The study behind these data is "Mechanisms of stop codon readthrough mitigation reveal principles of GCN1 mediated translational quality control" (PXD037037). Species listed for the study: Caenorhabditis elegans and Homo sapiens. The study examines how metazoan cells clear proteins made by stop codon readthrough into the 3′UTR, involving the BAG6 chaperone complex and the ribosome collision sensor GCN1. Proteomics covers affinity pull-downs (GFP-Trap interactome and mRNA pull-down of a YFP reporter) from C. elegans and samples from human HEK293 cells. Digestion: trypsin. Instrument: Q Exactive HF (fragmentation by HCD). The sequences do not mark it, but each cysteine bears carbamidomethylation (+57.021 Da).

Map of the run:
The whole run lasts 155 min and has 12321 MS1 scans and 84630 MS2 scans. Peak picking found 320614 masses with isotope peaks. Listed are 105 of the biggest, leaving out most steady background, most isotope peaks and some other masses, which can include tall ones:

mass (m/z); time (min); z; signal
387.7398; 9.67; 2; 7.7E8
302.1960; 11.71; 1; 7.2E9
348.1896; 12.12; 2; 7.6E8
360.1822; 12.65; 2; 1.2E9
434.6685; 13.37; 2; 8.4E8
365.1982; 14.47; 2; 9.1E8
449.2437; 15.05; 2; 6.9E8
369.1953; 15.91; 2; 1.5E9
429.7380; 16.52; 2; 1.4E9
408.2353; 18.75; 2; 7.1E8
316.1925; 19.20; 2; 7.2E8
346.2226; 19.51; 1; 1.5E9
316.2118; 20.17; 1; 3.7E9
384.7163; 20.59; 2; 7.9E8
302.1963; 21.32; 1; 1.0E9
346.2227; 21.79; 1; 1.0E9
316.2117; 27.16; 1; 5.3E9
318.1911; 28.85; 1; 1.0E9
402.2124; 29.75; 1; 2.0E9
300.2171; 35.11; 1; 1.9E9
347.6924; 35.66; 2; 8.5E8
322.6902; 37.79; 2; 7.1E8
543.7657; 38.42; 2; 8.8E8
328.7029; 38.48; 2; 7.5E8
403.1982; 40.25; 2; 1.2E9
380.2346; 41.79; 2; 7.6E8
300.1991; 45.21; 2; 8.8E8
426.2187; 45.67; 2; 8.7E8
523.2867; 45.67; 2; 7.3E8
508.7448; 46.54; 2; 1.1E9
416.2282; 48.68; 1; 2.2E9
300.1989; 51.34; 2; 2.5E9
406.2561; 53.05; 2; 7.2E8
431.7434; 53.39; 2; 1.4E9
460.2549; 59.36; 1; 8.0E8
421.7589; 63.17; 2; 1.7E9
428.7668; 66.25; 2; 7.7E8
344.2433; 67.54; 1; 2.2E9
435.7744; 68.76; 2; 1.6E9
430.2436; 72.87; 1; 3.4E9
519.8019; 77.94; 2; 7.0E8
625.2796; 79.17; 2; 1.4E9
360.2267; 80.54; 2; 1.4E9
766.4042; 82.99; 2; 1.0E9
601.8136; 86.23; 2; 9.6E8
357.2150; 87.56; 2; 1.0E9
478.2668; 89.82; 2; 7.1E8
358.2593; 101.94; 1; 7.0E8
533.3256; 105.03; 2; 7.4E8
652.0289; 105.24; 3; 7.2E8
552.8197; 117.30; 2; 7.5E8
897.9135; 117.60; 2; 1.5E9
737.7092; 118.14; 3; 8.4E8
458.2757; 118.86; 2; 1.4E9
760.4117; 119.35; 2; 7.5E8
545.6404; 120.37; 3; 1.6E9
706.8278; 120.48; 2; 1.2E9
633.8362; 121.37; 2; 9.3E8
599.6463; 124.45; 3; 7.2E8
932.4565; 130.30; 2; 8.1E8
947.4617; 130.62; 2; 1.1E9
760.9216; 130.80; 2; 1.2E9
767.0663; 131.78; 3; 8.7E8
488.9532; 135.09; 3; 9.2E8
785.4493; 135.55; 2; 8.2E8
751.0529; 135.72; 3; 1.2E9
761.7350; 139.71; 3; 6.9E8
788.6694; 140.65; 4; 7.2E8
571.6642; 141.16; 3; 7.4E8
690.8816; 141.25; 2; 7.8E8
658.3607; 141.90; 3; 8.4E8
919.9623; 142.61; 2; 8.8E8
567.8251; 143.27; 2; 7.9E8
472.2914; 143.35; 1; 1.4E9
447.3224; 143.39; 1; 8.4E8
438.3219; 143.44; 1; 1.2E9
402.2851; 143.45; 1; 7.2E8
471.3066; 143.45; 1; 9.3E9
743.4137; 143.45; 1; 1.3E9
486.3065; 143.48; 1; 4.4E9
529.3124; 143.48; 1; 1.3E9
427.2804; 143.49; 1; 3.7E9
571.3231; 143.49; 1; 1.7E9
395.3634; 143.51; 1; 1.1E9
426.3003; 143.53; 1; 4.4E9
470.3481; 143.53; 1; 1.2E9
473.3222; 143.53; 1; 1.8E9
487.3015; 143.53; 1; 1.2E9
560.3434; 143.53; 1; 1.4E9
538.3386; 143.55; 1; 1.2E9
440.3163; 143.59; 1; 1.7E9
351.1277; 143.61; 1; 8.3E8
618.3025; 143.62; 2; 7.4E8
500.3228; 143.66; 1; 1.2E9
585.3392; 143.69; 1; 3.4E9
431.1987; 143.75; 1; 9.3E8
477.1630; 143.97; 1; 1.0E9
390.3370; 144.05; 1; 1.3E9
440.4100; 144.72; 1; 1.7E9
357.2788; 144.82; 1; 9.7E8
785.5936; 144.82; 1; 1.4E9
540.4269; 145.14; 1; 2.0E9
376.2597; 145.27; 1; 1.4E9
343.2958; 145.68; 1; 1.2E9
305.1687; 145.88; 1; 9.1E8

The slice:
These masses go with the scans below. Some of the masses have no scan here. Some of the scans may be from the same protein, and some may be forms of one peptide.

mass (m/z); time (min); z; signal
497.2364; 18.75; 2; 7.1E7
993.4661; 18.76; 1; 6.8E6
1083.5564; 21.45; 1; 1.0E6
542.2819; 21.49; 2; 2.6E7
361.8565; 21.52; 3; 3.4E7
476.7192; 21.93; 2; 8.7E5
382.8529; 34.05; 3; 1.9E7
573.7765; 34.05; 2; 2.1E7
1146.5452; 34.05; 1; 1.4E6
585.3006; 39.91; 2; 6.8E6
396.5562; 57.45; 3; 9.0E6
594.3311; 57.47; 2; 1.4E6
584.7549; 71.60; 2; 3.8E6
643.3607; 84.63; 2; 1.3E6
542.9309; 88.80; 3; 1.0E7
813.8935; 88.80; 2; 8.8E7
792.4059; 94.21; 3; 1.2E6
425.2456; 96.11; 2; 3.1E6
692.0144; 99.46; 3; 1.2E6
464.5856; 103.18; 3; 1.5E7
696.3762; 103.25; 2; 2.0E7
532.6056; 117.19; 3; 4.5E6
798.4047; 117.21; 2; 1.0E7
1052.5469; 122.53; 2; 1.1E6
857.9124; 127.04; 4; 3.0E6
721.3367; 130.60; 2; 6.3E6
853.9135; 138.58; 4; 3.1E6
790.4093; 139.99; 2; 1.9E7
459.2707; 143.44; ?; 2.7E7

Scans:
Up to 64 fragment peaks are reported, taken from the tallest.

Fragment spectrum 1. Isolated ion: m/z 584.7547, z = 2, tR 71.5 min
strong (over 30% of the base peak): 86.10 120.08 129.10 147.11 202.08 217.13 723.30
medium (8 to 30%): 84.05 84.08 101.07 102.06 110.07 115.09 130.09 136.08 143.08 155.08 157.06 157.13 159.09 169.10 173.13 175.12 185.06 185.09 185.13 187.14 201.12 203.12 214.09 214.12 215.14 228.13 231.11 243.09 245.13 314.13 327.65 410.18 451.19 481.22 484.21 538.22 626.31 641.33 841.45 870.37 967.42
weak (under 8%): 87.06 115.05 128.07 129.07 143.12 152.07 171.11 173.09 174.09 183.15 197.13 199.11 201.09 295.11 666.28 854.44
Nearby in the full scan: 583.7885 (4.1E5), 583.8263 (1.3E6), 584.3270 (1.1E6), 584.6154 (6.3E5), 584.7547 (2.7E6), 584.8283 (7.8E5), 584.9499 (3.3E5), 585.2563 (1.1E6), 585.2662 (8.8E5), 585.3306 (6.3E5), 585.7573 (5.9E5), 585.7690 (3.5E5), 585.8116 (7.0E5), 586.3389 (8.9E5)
Possible peptides: unassigned

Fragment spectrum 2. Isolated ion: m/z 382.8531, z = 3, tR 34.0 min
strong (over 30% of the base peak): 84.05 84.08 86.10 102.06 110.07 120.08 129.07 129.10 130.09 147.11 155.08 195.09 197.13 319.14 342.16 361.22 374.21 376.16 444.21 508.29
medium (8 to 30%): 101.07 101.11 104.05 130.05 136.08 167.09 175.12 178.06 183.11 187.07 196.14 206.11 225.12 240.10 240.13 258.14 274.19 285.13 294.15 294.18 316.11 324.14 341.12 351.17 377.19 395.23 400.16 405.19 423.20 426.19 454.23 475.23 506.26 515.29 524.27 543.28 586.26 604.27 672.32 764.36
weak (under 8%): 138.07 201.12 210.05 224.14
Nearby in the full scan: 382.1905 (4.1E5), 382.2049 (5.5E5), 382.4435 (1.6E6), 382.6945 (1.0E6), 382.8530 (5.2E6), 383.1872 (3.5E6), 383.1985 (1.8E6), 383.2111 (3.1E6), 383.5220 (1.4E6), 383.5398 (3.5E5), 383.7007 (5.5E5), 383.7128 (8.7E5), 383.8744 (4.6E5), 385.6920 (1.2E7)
Possible peptides:
#1 KEGEVEVGHY	near certain, 99%
Protein: RNAi-Induced Longevity (ril-1, O17694)
Fragment ions: 102.06 imm(E) | 84.08 imm(K-NH3) | 110.07 imm(H) | 84.05 imm(E-H2O) | 376.16 y3 | 319.14 y2 | 444.21 b4 | 136.08 imm(Y) | 586.26 y5-H2O | 543.28 b5 | 475.23 y4 | 258.14 b2 | 377.19 b7-H2O++ | 426.19 b4-H2O | 240.13 b2-H2O | 515.29 a5 | 604.27 y5 | 101.11 a1 | 316.11 internal-EGE | 672.32 b6 | 423.20 internal-EVGH

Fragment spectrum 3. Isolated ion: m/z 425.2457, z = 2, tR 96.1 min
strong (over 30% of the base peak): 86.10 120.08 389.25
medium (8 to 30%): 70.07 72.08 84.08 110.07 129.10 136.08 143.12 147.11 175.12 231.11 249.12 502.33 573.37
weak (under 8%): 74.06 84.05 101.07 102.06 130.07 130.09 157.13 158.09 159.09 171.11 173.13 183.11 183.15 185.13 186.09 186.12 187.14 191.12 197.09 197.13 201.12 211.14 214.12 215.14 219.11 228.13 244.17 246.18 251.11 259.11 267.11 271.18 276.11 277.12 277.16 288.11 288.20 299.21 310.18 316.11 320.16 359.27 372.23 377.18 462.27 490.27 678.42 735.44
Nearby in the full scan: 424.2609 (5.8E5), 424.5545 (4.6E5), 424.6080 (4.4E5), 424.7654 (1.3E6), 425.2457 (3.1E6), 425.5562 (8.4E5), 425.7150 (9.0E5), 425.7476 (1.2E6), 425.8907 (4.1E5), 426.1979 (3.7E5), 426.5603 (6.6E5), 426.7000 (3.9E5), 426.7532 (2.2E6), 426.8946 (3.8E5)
Possible peptides:
#1 EFALTIR	near certain, 98%
Protein: Tyrosine protein-kinase src-1 (src-1, G5EE56)
Fragment ions: 86.10 imm(L/I) | 120.08 imm(F) | 389.25 y3 | 175.12 y1 | 573.37 y5 | 249.12 a2 | 502.33 y4 | 288.20 y2 | 157.13 internal-AL-CO | 84.05 imm(E-H2O) | 102.06 a1 | 187.14 internal-LT-CO | 215.14 internal-LT | 259.11 b2-H2O | 320.16 a3 | 74.06 imm(T) | 277.12 b2 | 158.09 y1-NH3 | 197.13 internal-LT-H2O | 191.12 internal-FA-CO | 372.23 y3-NH3 | 185.13 internal-AL | 271.18 y2-NH3 | 219.11 internal-FA

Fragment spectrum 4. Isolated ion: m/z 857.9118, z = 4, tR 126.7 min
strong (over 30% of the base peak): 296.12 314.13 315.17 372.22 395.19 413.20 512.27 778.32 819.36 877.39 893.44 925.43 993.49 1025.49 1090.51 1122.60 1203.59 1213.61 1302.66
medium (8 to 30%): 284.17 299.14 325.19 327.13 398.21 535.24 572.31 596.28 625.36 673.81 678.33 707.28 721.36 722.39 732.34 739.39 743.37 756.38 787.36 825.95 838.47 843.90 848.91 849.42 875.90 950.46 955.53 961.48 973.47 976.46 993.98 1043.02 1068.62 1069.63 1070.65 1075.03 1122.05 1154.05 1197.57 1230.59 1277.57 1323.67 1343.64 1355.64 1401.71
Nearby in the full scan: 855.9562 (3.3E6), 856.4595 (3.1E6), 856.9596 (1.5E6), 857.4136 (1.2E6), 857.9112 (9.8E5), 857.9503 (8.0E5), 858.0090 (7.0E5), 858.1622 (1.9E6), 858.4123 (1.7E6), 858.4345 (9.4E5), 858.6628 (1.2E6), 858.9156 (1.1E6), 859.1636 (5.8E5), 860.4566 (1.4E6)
Possible peptides:
#1 SQVFSTAADSQSAVSIVIYEGERPM(ox)VM(ox)DNHK	very likely, 90%
Protein: Endoplasmic reticulum chaperone BiP homolog (hsp-4, P20163)
Fragment ions: 315.17 b3 | 993.49 y17-CH4SO++ | 1025.49 y17++ | 925.43 y15++ | 893.44 y15-CH4SO++ | 1213.61 b23++ | 819.36 y13++ | 976.46 b10-H2O | 875.90 y14++ | 843.90 y14-CH4SO++ | 787.36 y13-CH4SO++ | 398.21 y3 | 284.17 y2 | 1043.02 y18-CH4SO++ | 1154.05 y20++ | 1075.03 y18++ | 721.36 b7 | 596.28 y5-CH4SO | 973.47 y16-NH3++

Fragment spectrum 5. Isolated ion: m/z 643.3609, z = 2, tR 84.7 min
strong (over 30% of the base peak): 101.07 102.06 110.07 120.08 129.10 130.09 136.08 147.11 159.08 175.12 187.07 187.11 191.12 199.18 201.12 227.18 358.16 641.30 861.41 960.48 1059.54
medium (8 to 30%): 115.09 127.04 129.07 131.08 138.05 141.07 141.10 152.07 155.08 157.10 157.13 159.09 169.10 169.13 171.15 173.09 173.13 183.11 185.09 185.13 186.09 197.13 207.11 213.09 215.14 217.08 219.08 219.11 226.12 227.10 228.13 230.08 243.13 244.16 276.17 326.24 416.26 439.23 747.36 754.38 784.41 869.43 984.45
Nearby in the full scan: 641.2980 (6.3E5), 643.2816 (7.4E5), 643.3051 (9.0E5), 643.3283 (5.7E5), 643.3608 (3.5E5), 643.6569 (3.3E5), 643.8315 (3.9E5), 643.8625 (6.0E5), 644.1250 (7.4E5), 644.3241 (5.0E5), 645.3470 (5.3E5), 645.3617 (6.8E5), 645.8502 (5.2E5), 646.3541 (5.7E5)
Possible peptides:
#1 LIVVNSEDQLR	near certain, 99%
Protein: Protein let-653 (let-653, Q27394)
Fragment ions: 199.18 a2 | 227.18 b2 | 175.12 y1 | 861.41 y7 | 1059.54 y9 | 960.48 y8 | 101.07 imm(Q) | 102.06 imm(E) | 326.24 b3 | 747.36 y6 | 416.26 y3

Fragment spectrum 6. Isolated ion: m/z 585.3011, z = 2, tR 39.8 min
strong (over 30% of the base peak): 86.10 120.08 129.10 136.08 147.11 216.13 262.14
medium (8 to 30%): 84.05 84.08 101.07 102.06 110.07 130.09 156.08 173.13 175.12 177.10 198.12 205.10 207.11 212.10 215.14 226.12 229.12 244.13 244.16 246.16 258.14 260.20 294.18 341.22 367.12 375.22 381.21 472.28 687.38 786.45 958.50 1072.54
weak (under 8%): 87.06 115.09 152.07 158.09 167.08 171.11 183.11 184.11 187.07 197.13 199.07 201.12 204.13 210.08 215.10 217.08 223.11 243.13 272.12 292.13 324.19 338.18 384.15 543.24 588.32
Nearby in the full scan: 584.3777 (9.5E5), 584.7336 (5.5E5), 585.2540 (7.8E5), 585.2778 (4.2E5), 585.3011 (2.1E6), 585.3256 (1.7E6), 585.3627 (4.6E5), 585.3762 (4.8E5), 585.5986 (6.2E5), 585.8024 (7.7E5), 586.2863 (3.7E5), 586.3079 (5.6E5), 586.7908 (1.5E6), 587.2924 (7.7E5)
Possible peptides:
#1 PNGDVVVQDAR	very likely, 90%
Protein: protein-disulfide reductase (CELE_R05H5.3, Q21763)
Fragment ions: 246.16 y2 | 175.12 y1 | 212.10 b2 | 687.38 y6 | 84.05 imm(Q-NH3) | 367.12 b4-NH3 | 101.07 imm(Q) | 958.50 y9 | 786.45 y7 | 1072.54 y10 | 588.32 y5 | 384.15 b4 | 184.11 a2 | 158.09 y1-NH3 | 87.06 imm(N)

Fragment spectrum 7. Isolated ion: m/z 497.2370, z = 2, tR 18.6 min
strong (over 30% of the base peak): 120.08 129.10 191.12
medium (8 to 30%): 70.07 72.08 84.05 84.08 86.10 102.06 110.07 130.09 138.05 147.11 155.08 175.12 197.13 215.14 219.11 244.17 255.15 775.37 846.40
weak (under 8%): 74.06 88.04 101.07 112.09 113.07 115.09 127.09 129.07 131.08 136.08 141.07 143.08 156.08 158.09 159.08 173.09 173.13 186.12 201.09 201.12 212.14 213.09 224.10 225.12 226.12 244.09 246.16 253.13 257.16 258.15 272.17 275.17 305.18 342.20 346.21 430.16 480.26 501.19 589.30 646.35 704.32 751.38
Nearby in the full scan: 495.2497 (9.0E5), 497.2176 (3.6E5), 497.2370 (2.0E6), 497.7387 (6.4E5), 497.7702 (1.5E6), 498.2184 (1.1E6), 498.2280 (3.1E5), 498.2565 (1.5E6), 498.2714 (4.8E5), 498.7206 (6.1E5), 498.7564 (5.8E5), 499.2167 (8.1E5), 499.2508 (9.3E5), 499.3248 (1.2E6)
Possible peptides:
#1 FAADDQAQK	near certain, 99%
Protein: Endoplasmic reticulum chaperone BiP homolog (hsp-4, P20163)
Fragment ions: 120.08 imm(F) | 191.12 a2 | 129.10 y1-H2O | 219.11 b2 | 84.08 imm(K-NH3) | 147.11 y1 | 775.37 y7 | 130.09 y1-NH3 | 84.05 imm(Q-NH3) | 846.40 y8 | 346.21 y3 | 704.32 y6 | 258.15 y2-NH3 | 101.07 imm(Q) | 589.30 y5 | 88.04 imm(D) | 275.17 y2 | 257.16 y2-H2O | 430.16 internal-ADDQ

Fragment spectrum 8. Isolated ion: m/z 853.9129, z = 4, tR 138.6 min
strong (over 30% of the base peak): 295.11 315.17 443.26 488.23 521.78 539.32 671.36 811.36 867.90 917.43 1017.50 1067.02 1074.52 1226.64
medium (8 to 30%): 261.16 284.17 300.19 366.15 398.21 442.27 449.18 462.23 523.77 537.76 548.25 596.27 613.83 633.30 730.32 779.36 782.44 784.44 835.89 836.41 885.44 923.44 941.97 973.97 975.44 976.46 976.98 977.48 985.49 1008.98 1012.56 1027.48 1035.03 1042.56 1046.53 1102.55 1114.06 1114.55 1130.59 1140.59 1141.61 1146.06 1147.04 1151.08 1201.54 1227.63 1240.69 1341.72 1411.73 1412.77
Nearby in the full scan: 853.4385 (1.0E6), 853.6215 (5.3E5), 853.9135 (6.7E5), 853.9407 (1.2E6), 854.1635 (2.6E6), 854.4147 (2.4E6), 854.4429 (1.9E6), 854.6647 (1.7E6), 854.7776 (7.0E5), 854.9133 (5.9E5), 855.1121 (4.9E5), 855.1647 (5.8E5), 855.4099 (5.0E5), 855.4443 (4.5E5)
Possible peptides:
#1 SQVFSTAADSQSAVSIVIYEGERPMVM(ox)DNHK	toss-up, 50%
#2 SQVFSTAADSQSAVSIVIYEGERPM(ox)VMDNHK	toss-up, 40%
The doubt is over which residue is modified.
Protein: Endoplasmic reticulum chaperone BiP homolog (hsp-4, P20163)
Fragment ions, taking the likeliest candidate: 315.17 b3 | 1017.50 y17++ | 917.43 y15++ | 867.90 y14++ | 811.36 y13++ | 1067.02 y18++ | 985.49 y17-CH4SO++ | 885.44 y15-CH4SO++ | 1102.55 y19++ | 398.21 y3 | 1146.06 y20++ | 1035.03 y18-CH4SO++ | 1114.06 y20-CH4SO++ | 973.97 y16++ | 300.19 internal-VSI | 976.46 b10-H2O | 462.23 b4 | 284.17 y2 | 1008.98 y17-NH3++ | 779.36 y13-CH4SO++ | 923.44 y8-CH4SO

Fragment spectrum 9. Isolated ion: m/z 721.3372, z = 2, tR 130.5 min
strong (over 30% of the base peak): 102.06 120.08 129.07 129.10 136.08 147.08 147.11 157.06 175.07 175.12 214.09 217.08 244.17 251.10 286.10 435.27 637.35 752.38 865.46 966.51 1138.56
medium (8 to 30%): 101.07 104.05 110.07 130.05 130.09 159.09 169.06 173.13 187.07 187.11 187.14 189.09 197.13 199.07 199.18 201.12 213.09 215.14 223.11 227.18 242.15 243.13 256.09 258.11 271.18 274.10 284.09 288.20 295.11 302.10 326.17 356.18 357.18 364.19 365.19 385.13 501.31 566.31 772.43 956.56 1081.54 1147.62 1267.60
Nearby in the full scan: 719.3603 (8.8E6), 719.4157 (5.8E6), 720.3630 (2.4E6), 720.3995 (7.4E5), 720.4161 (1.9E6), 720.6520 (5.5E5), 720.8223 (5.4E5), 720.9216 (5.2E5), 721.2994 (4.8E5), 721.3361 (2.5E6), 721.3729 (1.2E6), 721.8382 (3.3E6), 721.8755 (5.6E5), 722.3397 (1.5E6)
Possible peptides:
#1 SSEGDTLDAMFLR	near certain, 99%
Protein: Uncharacterized protein F37A4.1 (F37A4.1, P41879)
Fragment ions: 752.38 y6 | 637.35 y5 | 102.06 imm(E) | 120.08 imm(F) | 175.12 y1 | 1138.56 y10 | 966.51 y8 | 147.08 a2 | 865.46 y7 | 157.06 b2-H2O | 175.07 b2 | 286.10 b3-H2O | 217.08 internal-SE | 435.27 y3 | 199.07 internal-SE-H2O | 288.20 y2 | 1081.54 y9 | 566.31 y4 | 284.09 internal-EGD-H2O | 215.14 internal-TL | 189.09 internal-SE-CO | 1267.60 y11 | 274.10 internal-SEG | 187.07 internal-EG | 302.10 internal-EGD | 197.13 internal-TL-H2O | 104.05 imm(M) | 169.06 internal-EG-H2O | 271.18 y2-NH3 | 256.09 internal-SEG-H2O | 187.14 internal-TL-CO

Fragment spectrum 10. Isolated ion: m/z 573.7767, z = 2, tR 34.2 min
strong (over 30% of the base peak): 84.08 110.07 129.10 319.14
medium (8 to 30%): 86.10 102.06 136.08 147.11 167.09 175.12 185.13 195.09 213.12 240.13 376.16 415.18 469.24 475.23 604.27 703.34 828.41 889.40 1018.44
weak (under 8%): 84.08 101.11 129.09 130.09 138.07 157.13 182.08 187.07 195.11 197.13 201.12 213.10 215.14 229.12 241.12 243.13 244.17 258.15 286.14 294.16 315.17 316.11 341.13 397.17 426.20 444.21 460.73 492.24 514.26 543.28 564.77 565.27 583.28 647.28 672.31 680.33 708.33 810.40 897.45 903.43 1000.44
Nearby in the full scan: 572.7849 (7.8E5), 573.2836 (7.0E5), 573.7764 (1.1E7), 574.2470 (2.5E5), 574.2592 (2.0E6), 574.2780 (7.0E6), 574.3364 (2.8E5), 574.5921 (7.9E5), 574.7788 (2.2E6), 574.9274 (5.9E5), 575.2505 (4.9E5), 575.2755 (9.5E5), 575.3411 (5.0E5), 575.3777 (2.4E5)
The same neutral mass as scan 2, in a different charge state and at about the same time. The peaks in common include that scan's b2, b4, b5, b6, y2, y3, y4 and y5.
Possible peptides:
#1 KEGEVEVGHY	near certain, 99%
Protein: RNAi-Induced Longevity (ril-1, O17694)
Fragment ions: 110.07 imm(H) | 84.08 imm(K-NH3) | 319.14 y2 | 376.16 y3 | 240.13 b2-H2O | 195.09 internal-GH | 475.23 y4 | 167.09 internal-GH-CO | 889.40 y8 | 828.41 b8 | 1018.44 y9 | 136.08 imm(Y) | 604.27 y5 | 102.06 imm(E) | 703.34 y6 | 415.18 internal-EGEV | 1000.44 y9-H2O | 101.11 a1 | 229.12 internal-EV | 258.15 b2 | 672.31 b6 | 241.12 b2-NH3 | 543.28 b5 | 286.14 internal-GEV | 316.11 internal-EGE | 565.27 precursor-NH3++ | 564.77 precursor-H2O++ | 201.12 internal-EV-CO | 294.16 internal-VGH | 315.17 b3 | 187.07 internal-EG | 444.21 b4 | 182.08 y1 | 810.40 b8-H2O | 426.20 b4-H2O

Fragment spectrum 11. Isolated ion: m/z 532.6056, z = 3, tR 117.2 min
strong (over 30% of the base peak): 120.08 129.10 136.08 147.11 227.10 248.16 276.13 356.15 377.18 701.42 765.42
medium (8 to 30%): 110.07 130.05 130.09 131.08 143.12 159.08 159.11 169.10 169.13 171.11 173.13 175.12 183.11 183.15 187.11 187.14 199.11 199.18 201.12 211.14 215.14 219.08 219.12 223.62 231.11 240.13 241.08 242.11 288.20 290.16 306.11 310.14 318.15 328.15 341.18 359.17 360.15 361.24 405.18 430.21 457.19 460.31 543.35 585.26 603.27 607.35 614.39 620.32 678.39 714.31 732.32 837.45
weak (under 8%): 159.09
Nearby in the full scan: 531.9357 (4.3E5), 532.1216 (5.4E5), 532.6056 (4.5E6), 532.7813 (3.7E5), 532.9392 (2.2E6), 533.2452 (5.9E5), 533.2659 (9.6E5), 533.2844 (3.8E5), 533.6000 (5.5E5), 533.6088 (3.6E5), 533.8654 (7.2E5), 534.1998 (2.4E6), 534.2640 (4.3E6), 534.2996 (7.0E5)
Possible peptides:
#1 QFTPEEVSAM(ox)VLTK	near certain, 99%
Protein: Endoplasmic reticulum chaperone BiP homolog (hsp-4, P20163)
Fragment ions: 120.08 imm(F) | 765.42 y7 | 356.15 internal-PEE | 227.10 internal-PE | 147.11 y1 | 377.18 b3 | 701.42 y7-CH4SO | 248.16 y2 | 129.10 y1-H2O | 276.13 b2 | 359.17 b3-H2O | 361.24 y3 | 306.11 internal-SAM(ox) | 130.09 y1-NH3 | 714.31 b6-H2O | 732.32 b6 | 405.18 internal-VSAM(ox) | 199.11 internal-TP | 585.26 b5-H2O | 460.31 y4 | 678.39 y6 | 187.14 internal-LT-CO | 614.39 y6-CH4SO | 215.14 internal-LT | 607.35 y5 | 159.08 internal-SA | 328.15 internal-TPE | 131.08 internal-SA-CO | 318.15 internal-AM(ox)V | 187.11 internal-VS | 169.10 internal-VS-H2O | 171.11 internal-TP-CO | 603.27 b5 | 159.11 internal-VS-CO | 543.35 y5-CH4SO | 310.14 internal-TPE-H2O | 219.08 internal-AM(ox)

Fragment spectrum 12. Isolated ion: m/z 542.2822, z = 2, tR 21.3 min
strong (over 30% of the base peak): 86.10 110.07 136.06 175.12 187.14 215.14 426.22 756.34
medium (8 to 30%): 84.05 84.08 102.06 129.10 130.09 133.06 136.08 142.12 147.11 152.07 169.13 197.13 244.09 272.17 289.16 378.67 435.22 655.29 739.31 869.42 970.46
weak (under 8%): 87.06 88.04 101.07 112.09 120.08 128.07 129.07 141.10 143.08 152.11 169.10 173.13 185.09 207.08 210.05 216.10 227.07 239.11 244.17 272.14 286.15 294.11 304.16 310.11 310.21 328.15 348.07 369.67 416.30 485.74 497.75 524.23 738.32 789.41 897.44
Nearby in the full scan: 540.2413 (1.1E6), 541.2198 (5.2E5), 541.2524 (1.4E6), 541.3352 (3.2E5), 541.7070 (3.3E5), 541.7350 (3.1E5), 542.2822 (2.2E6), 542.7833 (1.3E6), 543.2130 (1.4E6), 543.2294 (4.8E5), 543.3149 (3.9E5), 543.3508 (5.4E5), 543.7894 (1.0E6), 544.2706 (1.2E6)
Possible peptides:
#1 LTITNDHNR	near certain, 99%
Protein: Endoplasmic reticulum chaperone BiP homolog (hsp-4, P20163)
Fragment ions: 86.10 imm(L/I) | 187.14 a2 | 756.34 y6 | 215.14 b2 | 426.22 y3 | 110.07 imm(H) | 175.12 y1 | 869.42 y7 | 378.67 y6++ | 655.29 y5 | 197.13 b2-H2O | 435.22 y7++ | 970.46 y8 | 739.31 y6-NH3 | 289.16 y2 | 369.67 y6-H2O++ | 328.15 y5++ | 485.74 y8++ | 310.21 b3-H2O | 112.09 imm(R-NH3) | 88.04 imm(D) | 216.10 internal-TN | 87.06 imm(N) | 524.23 y4-NH3 | 272.14 y2-NH3

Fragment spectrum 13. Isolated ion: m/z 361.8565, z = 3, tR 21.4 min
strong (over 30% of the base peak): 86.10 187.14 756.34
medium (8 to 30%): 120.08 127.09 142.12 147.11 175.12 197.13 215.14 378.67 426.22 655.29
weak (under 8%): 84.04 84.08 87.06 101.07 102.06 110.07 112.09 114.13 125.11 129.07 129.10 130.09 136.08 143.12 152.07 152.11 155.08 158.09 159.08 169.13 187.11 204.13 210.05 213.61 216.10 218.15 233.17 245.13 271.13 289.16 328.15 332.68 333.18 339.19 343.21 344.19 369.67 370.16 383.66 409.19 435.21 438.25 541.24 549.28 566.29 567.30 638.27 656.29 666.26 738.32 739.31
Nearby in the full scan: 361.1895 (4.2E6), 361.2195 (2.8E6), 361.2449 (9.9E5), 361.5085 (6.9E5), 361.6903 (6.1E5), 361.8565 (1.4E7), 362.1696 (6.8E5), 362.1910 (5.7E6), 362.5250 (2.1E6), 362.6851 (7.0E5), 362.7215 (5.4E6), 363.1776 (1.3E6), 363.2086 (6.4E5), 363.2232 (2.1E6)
The same neutral mass as scan 12, at another charge and at about the same time. Shared peaks include scan 12's y1, y2, y3, y5, y5++, y6, y6++ and y7++.
Possible peptides:
#1 LTITNDHNR	near certain, 99%
Protein: Endoplasmic reticulum chaperone BiP homolog (hsp-4, P20163)
Fragment ions: 86.10 imm(L/I) | 187.14 a2 | 756.34 y6 | 175.12 y1 | 426.22 y3 | 215.14 b2 | 378.67 y6++ | 655.29 y5 | 197.13 b2-H2O | 289.16 y2 | 541.24 y4 | 328.15 y5++ | 370.16 y6-NH3++ | 739.31 y6-NH3 | 110.07 imm(H) | 369.67 y6-H2O++ | 158.09 y1-NH3 | 213.61 y3++ | 112.09 imm(R-NH3) | 435.21 y7++ | 638.27 y5-NH3 | 216.10 internal-TN | 409.19 y3-NH3 | 738.32 y6-H2O | 87.06 imm(N) | 271.13 y4++

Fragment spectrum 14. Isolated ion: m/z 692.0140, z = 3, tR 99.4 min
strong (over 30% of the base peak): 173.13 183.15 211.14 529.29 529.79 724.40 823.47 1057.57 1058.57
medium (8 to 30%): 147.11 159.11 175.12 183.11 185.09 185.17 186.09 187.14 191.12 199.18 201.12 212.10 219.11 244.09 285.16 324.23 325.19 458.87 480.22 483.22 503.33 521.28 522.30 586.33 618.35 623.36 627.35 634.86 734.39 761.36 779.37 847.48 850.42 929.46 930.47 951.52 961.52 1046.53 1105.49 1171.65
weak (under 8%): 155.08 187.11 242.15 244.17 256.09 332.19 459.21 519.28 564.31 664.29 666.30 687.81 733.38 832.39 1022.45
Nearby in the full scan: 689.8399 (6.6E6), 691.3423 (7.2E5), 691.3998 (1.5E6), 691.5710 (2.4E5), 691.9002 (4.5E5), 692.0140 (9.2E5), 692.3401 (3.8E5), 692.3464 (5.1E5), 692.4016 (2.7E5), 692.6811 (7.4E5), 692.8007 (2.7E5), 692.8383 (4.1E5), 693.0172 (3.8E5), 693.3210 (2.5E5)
Possible peptides:
#1 ENVHEGLADGTQVTTTVFR	near certain, 99%
Protein: Uncharacterized protein (C17E7.9, Q965M7)
Fragment ions: 724.40 y6 | 823.47 y7 | 175.12 y1 | 623.36 y5 | 522.30 y4 | 850.42 b8 | 761.36 b7-H2O | 244.09 b2 | 779.37 b7 | 1105.49 b11-H2O | 951.52 y8 | 483.22 b9++ | 480.22 b4 | 242.15 internal-GLA | 733.38 y14++ | 832.39 b8-H2O | 1022.45 b10 | 666.30 b6

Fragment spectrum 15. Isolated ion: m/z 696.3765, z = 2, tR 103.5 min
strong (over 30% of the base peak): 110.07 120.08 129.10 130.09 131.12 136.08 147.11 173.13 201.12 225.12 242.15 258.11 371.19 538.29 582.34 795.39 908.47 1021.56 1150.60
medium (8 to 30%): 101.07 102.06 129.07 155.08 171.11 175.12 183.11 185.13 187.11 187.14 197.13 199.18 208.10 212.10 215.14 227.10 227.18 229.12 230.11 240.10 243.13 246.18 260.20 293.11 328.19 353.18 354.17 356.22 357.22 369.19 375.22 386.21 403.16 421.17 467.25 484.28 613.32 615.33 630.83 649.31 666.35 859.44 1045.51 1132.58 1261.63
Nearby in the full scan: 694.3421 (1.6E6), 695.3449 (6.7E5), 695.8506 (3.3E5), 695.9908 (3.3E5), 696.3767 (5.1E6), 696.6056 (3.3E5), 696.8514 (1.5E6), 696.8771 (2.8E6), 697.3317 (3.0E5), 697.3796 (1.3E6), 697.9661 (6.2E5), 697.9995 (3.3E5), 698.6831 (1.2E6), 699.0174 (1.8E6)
Possible peptides:
#1 IQELLEQYEVK	near certain, 99%
Protein: protein-disulfide reductase (CELE_R05H5.3, Q21763)
Fragment ions: 242.15 b2 | 371.19 b3 | 147.11 y1 | 129.10 y1-H2O | 1150.60 y9 | 136.08 imm(Y) | 225.12 b2-NH3 | 908.47 y7 | 258.11 internal-QE | 201.12 internal-EV-CO | 795.39 y6 | 1021.56 y8 | 130.09 y1-NH3 | 538.29 y4 | 199.18 internal-LL-CO | 102.06 imm(E) | 246.18 y2 | 229.12 internal-EV | 101.07 imm(Q) | 666.35 y5 | 227.18 internal-LL | 630.83 y10-H2O++ | 421.17 internal-EQY | 357.22 y3-H2O | 354.17 b3-NH3 | 240.10 internal-QE-H2O | 484.28 b4 | 293.11 internal-YE | 403.16 internal-EQY-H2O | 375.22 y3 | 1132.58 y9-H2O | 467.25 b4-NH3 | 1261.63 y10-NH3 | 353.18 b3-H2O | 230.11 internal-QE-CO | 356.22 internal-ELL

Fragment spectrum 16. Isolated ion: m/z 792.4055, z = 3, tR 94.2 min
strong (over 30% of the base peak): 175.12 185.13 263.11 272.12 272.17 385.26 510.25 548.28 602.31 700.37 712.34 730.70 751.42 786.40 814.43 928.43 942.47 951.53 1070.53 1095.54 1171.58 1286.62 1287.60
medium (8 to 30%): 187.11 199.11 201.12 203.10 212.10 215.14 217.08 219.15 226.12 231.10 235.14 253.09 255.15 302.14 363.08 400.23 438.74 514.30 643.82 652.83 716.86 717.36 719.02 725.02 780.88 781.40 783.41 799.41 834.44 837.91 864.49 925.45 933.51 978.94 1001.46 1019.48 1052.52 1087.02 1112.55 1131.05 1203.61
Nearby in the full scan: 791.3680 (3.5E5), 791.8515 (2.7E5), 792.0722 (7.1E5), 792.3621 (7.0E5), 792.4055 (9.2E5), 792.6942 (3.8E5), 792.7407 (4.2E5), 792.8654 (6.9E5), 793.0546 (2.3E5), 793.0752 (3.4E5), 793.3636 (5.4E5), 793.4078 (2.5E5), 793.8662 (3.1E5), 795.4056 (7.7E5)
Possible peptides:
#1 LAPTRPDLSHDTQQNWEIPR selected as M+1	near certain, 99%
Protein: Tyrosine protein-kinase src-1 (src-1, G5EE56)
Fragment ions: 272.17 y2 | 1095.54 y18++ | 1171.58 y9 | 175.12 y1 | 942.47 y7 | 814.43 y6 | 700.37 y5 | 1286.62 y10 | 385.26 y3 | 786.40 precursor-NH3+++ | 751.42 b7 | 951.53 b9 | 602.31 b11++ | 1070.53 y8 | 185.13 b2 | 730.70 y18+++ | 712.34 y11++ | 255.15 y2-NH3 | 717.36 b13++ isotope | 514.30 y4 | 1087.02 y18-NH3++ | 925.45 y7-NH3 | 864.49 b8 | 1052.52 y8-H2O | 837.91 b15++ | 253.09 internal-HD | 652.83 b12++ | 199.11 internal-PT | 1131.05 y19++ | 643.82 b12-H2O++ | 1203.61 b11 | 716.86 b13++ | 201.12 internal-LS | 933.51 b9-H2O | 217.08 internal-DT | 780.88 b14++

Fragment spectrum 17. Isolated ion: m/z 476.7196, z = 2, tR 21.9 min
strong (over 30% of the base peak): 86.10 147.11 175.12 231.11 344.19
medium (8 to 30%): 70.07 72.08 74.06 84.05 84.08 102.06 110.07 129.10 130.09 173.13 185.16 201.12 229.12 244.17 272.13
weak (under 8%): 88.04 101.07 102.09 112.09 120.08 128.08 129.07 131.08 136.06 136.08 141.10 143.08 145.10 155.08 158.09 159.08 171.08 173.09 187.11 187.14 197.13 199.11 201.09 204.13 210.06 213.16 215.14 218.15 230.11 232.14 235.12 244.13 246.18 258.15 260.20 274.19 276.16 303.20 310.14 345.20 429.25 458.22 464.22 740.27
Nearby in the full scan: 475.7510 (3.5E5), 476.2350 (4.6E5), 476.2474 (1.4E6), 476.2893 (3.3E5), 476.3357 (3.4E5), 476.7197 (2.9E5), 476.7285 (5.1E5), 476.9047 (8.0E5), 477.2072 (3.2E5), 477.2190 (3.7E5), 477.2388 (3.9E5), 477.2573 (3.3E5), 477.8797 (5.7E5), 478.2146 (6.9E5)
Possible peptides:
#1 VLEDADM(diox)K	long shot, 25%
#2 TAGGENFEK	long shot, 5%
The fragments do not clearly separate these candidates.
Protein: Endoplasmic reticulum chaperone BiP homolog (hsp-4, P20163), if the peptide is right
Fragment ions, taking the likeliest candidate: 86.10 imm(L/I) | 147.11 y1 | 129.10 y1-H2O | 72.08 imm(V) | 84.08 imm(K-NH3) | 130.09 y1-NH3 | 185.16 a2 | 102.06 imm(E) | 84.05 imm(E-H2O) | 310.14 y2 | 88.04 imm(D) | 213.16 b2 | 740.27 y6

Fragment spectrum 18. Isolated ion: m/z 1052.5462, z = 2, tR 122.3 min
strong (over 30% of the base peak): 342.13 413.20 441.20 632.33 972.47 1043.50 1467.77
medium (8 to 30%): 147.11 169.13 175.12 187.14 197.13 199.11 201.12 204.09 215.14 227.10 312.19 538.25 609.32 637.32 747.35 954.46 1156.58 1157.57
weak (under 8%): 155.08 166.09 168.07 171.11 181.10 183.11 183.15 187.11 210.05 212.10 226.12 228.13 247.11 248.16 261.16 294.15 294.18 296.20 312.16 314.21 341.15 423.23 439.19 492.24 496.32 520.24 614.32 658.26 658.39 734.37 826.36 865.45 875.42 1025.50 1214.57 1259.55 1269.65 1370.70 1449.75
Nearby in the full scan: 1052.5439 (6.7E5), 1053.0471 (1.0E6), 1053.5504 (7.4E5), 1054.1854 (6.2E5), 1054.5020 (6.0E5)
Possible peptides:
#1 PVPEDVPTIIAPGADGPTETK	near certain, 99%
Protein: DZF domain-containing protein (zfr-1, E9RKC7)
Fragment ions: 342.13 internal-PED | 972.47 y10 | 1467.77 y15 | 441.20 internal-VPED | 632.33 y6 | 413.20 internal-DVPT | 1043.50 y11 | 1156.58 y12 | 187.14 internal-TI-CO | 215.14 internal-TI | 169.13 a2 | 227.10 internal-PE | 538.25 b5 | 197.13 b2 | 637.32 b6 | 147.11 y1 | 199.11 internal-PT | 609.32 a6 | 954.46 y10-H2O | 312.19 internal-PTI | 747.35 y7 | 734.37 b7 | 341.15 internal-PGAD | 226.12 internal-APG | 294.18 b3 | 496.32 internal-PTIIA | 1025.50 y11-H2O | 181.10 internal-PT-H2O | 171.11 internal-PT-CO | 312.16 internal-DVP | 614.32 y6-H2O | 248.16 y2 | 520.24 b5-H2O | 155.08 internal-PG | 875.42 y9 | 423.23 b4

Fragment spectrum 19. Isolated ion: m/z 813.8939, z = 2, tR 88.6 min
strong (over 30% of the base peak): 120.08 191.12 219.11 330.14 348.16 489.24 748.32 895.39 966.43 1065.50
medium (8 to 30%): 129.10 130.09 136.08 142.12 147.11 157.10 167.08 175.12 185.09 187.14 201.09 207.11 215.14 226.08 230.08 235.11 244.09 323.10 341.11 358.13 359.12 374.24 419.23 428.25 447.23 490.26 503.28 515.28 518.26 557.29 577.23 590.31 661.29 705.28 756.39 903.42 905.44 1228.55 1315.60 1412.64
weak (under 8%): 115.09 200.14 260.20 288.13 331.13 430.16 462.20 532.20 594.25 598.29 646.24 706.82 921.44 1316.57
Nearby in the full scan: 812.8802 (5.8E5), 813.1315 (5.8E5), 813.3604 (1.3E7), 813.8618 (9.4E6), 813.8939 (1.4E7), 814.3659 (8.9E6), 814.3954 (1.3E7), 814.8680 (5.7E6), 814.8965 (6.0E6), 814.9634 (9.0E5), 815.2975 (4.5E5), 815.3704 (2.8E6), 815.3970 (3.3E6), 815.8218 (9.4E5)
Possible peptides:
#1 ITPSYVAFSGDQGER	near certain, 99%
Protein: Endoplasmic reticulum chaperone BiP homolog (hsp-4, P20163)
Fragment ions: 120.08 imm(F) | 966.43 y9 | 348.16 internal-PSY | 895.39 y8 | 191.12 internal-AF-CO | 1065.50 y10 | 219.11 internal-AF | 330.14 internal-PSY-H2O | 748.32 y7 | 489.24 y4 | 136.08 imm(Y) | 1412.64 y13 | 185.09 internal-PS | 1315.60 y12 | 1228.55 y11 | 187.14 a2 | 447.23 internal-PSYV | 358.13 internal-GDQG | 244.09 internal-DQ | 167.08 internal-PS-H2O | 661.29 y6 | 215.14 b2 | 175.12 y1 | 157.10 internal-PS-CO | 518.26 internal-PSYVA | 235.11 internal-FS | 207.11 internal-FS-CO | 430.16 internal-DQGE | 706.82 y13++

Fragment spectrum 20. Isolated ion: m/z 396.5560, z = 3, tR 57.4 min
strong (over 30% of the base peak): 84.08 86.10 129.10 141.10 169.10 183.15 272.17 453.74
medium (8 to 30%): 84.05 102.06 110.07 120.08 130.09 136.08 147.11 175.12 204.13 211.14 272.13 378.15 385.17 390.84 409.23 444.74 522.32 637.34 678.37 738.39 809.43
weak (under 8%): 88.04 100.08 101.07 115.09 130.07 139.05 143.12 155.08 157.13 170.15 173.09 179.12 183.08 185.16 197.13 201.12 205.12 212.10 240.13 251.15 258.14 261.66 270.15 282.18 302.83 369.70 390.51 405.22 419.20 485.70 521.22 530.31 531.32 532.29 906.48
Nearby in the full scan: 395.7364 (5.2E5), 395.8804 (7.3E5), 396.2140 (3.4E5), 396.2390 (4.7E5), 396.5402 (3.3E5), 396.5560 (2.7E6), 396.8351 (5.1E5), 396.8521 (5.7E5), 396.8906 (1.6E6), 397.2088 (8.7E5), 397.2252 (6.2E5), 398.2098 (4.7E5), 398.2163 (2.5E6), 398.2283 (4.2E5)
Possible peptides:
#1 APIPATDLHPR	near certain, 99%
Protein: RNAi-Induced Longevity (ril-1, O17694)
Fragment ions: 86.10 imm(L/I) | 169.10 b2 | 141.10 a2 | 183.15 internal-PI-CO | 453.74 y8++ | 272.17 y2 | 738.39 y6 | 809.43 y7 | 522.32 y4 | 175.12 y1 | 110.07 imm(H) | 211.14 internal-PI | 385.17 internal-PATD | 409.23 y3 | 444.74 y8-H2O++ | 637.34 y5 | 405.22 y7++ | 369.70 y6++ | 261.66 y4++ | 906.48 y8 | 282.18 b3 | 88.04 imm(D) | 270.15 internal-PAT | 251.15 internal-LH | 155.08 internal-AT-H2O | 205.12 y3++ | 173.09 internal-AT | 302.83 y8+++

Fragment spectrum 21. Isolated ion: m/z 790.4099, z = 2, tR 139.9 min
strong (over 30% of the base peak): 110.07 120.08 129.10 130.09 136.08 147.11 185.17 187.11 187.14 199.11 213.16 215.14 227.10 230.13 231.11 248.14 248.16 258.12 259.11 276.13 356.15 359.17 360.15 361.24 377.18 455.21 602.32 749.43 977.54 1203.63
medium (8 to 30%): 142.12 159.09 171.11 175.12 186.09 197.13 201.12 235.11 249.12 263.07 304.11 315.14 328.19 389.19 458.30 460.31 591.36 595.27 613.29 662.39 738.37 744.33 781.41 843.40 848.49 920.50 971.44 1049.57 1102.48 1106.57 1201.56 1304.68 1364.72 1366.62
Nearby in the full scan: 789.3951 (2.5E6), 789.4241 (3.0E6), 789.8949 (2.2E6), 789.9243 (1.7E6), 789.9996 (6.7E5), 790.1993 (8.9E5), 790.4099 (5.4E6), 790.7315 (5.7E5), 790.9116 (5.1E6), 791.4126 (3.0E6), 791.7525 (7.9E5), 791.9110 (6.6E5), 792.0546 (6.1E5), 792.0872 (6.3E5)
Compared with scan 11, the neutral mass is about 15.99 Da lighter. The peaks in common include that scan's b2, b3, y1, y2, y3 and y4. Moved by the same mass: scan 11's y5 to 591.36, y6 to 662.39, y7 to 749.43.
Possible peptides:
#1 QFTPEEVSAMVLTK	near certain, 99%
Protein: Endoplasmic reticulum chaperone BiP homolog (hsp-4, P20163)
Fragment ions: 185.17 internal-VL-CO | 1203.63 y11 | 276.13 b2 | 248.14 a2 | 356.15 internal-PEE | 120.08 imm(F) | 231.11 internal-FT-H2O | 377.18 b3 | 147.11 y1 | 227.10 internal-PE | 259.11 b2-NH3 | 360.15 b3-NH3 | 749.43 y7 | 359.17 b3-H2O | 199.11 internal-TP | 213.16 internal-VL | 455.21 internal-PEEV | 602.32 y11++ | 129.10 y1-H2O | 361.24 y3 | 248.16 y2 | 977.54 y9 | 258.12 b2-H2O | 215.14 internal-LT | 130.09 y1-NH3 | 187.11 internal-VS | 187.14 internal-LT-CO | 848.49 y8 | 460.31 y4 | 1106.57 y10 | 171.11 internal-TP-CO | 249.12 internal-FT | 389.19 internal-VSAM | 1304.68 y12 | 197.13 internal-LT-H2O | 613.29 internal-PEEVSA | 781.41 precursor-H2O++ | 591.36 y5 | 1102.48 b10-H2O | 1201.56 b11-H2O | 662.39 y6 | 971.44 b9-H2O

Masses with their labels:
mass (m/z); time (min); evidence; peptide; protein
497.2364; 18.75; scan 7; FAADDQAQK; hsp-4
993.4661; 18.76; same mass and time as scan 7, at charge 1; FAADDQAQK; hsp-4
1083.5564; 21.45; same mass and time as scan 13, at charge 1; LTITNDHNR; hsp-4
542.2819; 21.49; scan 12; LTITNDHNR; hsp-4
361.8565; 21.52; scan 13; LTITNDHNR; hsp-4
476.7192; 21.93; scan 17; VLEDADM(diox)K (only a guess); hsp-4, if the peptide is right
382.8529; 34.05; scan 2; KEGEVEVGHY; ril-1
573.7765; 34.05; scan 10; KEGEVEVGHY; ril-1
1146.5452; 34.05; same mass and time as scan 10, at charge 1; KEGEVEVGHY; ril-1
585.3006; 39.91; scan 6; PNGDVVVQDAR; protein-disulfide reductase (Q21763)
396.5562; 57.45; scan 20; APIPATDLHPR; ril-1
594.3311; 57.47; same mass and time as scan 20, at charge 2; APIPATDLHPR; ril-1
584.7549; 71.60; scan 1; not assigned; -
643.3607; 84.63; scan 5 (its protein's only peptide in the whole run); LIVVNSEDQLR; let-653 (rests on one peptide)
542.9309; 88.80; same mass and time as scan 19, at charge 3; ITPSYVAFSGDQGER; hsp-4
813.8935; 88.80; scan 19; ITPSYVAFSGDQGER; hsp-4
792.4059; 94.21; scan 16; LAPTRPDLSHDTQQNWEIPR selected as M+1; src-1
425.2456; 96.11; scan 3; EFALTIR; src-1
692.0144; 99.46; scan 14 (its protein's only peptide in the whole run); ENVHEGLADGTQVTTTVFR; C17E7.9 (rests on one peptide)
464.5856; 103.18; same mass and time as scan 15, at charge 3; IQELLEQYEVK; protein-disulfide reductase (Q21763)
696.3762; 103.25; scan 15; IQELLEQYEVK; protein-disulfide reductase (Q21763)
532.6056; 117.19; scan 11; QFTPEEVSAM(ox)VLTK; hsp-4
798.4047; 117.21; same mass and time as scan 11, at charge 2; QFTPEEVSAM(ox)VLTK; hsp-4
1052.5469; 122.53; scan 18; PVPEDVPTIIAPGADGPTETK; zfr-1
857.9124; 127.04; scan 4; SQVFSTAADSQSAVSIVIYEGERPM(ox)VM(ox)DNHK; hsp-4
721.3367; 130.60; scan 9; SSEGDTLDAMFLR; F37A4.1
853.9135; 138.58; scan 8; SQVFSTAADSQSAVSIVIYEGERPMVM(ox)DNHK (site uncertain); hsp-4
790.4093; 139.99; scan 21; QFTPEEVSAMVLTK; hsp-4
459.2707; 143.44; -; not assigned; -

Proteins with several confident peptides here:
- Scans 2, 10 and 20: 2 peptides of RNAi-Induced Longevity (ril-1, O17694). These scans cover residues 29-39 and 130-139 of its 139 residues.
- Scans 3 and 16: 2 peptides of Tyrosine protein-kinase src-1 (src-1, G5EE56). These scans cover residues 173-179 and 240-259 of its 533 residues.
- Scans 4, 7, 8, 11, 12, 13, 19 and 21: 5 peptides of Endoplasmic reticulum chaperone BiP homolog (hsp-4, P20163). These scans cover residues 63-77, 141-154, 450-480, 526-534 and 550-558 of its 657 residues. Scan 17 may belong here too.
- Scans 6 and 15: 2 peptides of protein-disulfide reductase (CELE_R05H5.3, Q21763). These scans cover residues 97-107 and 117-127 of its 149 residues.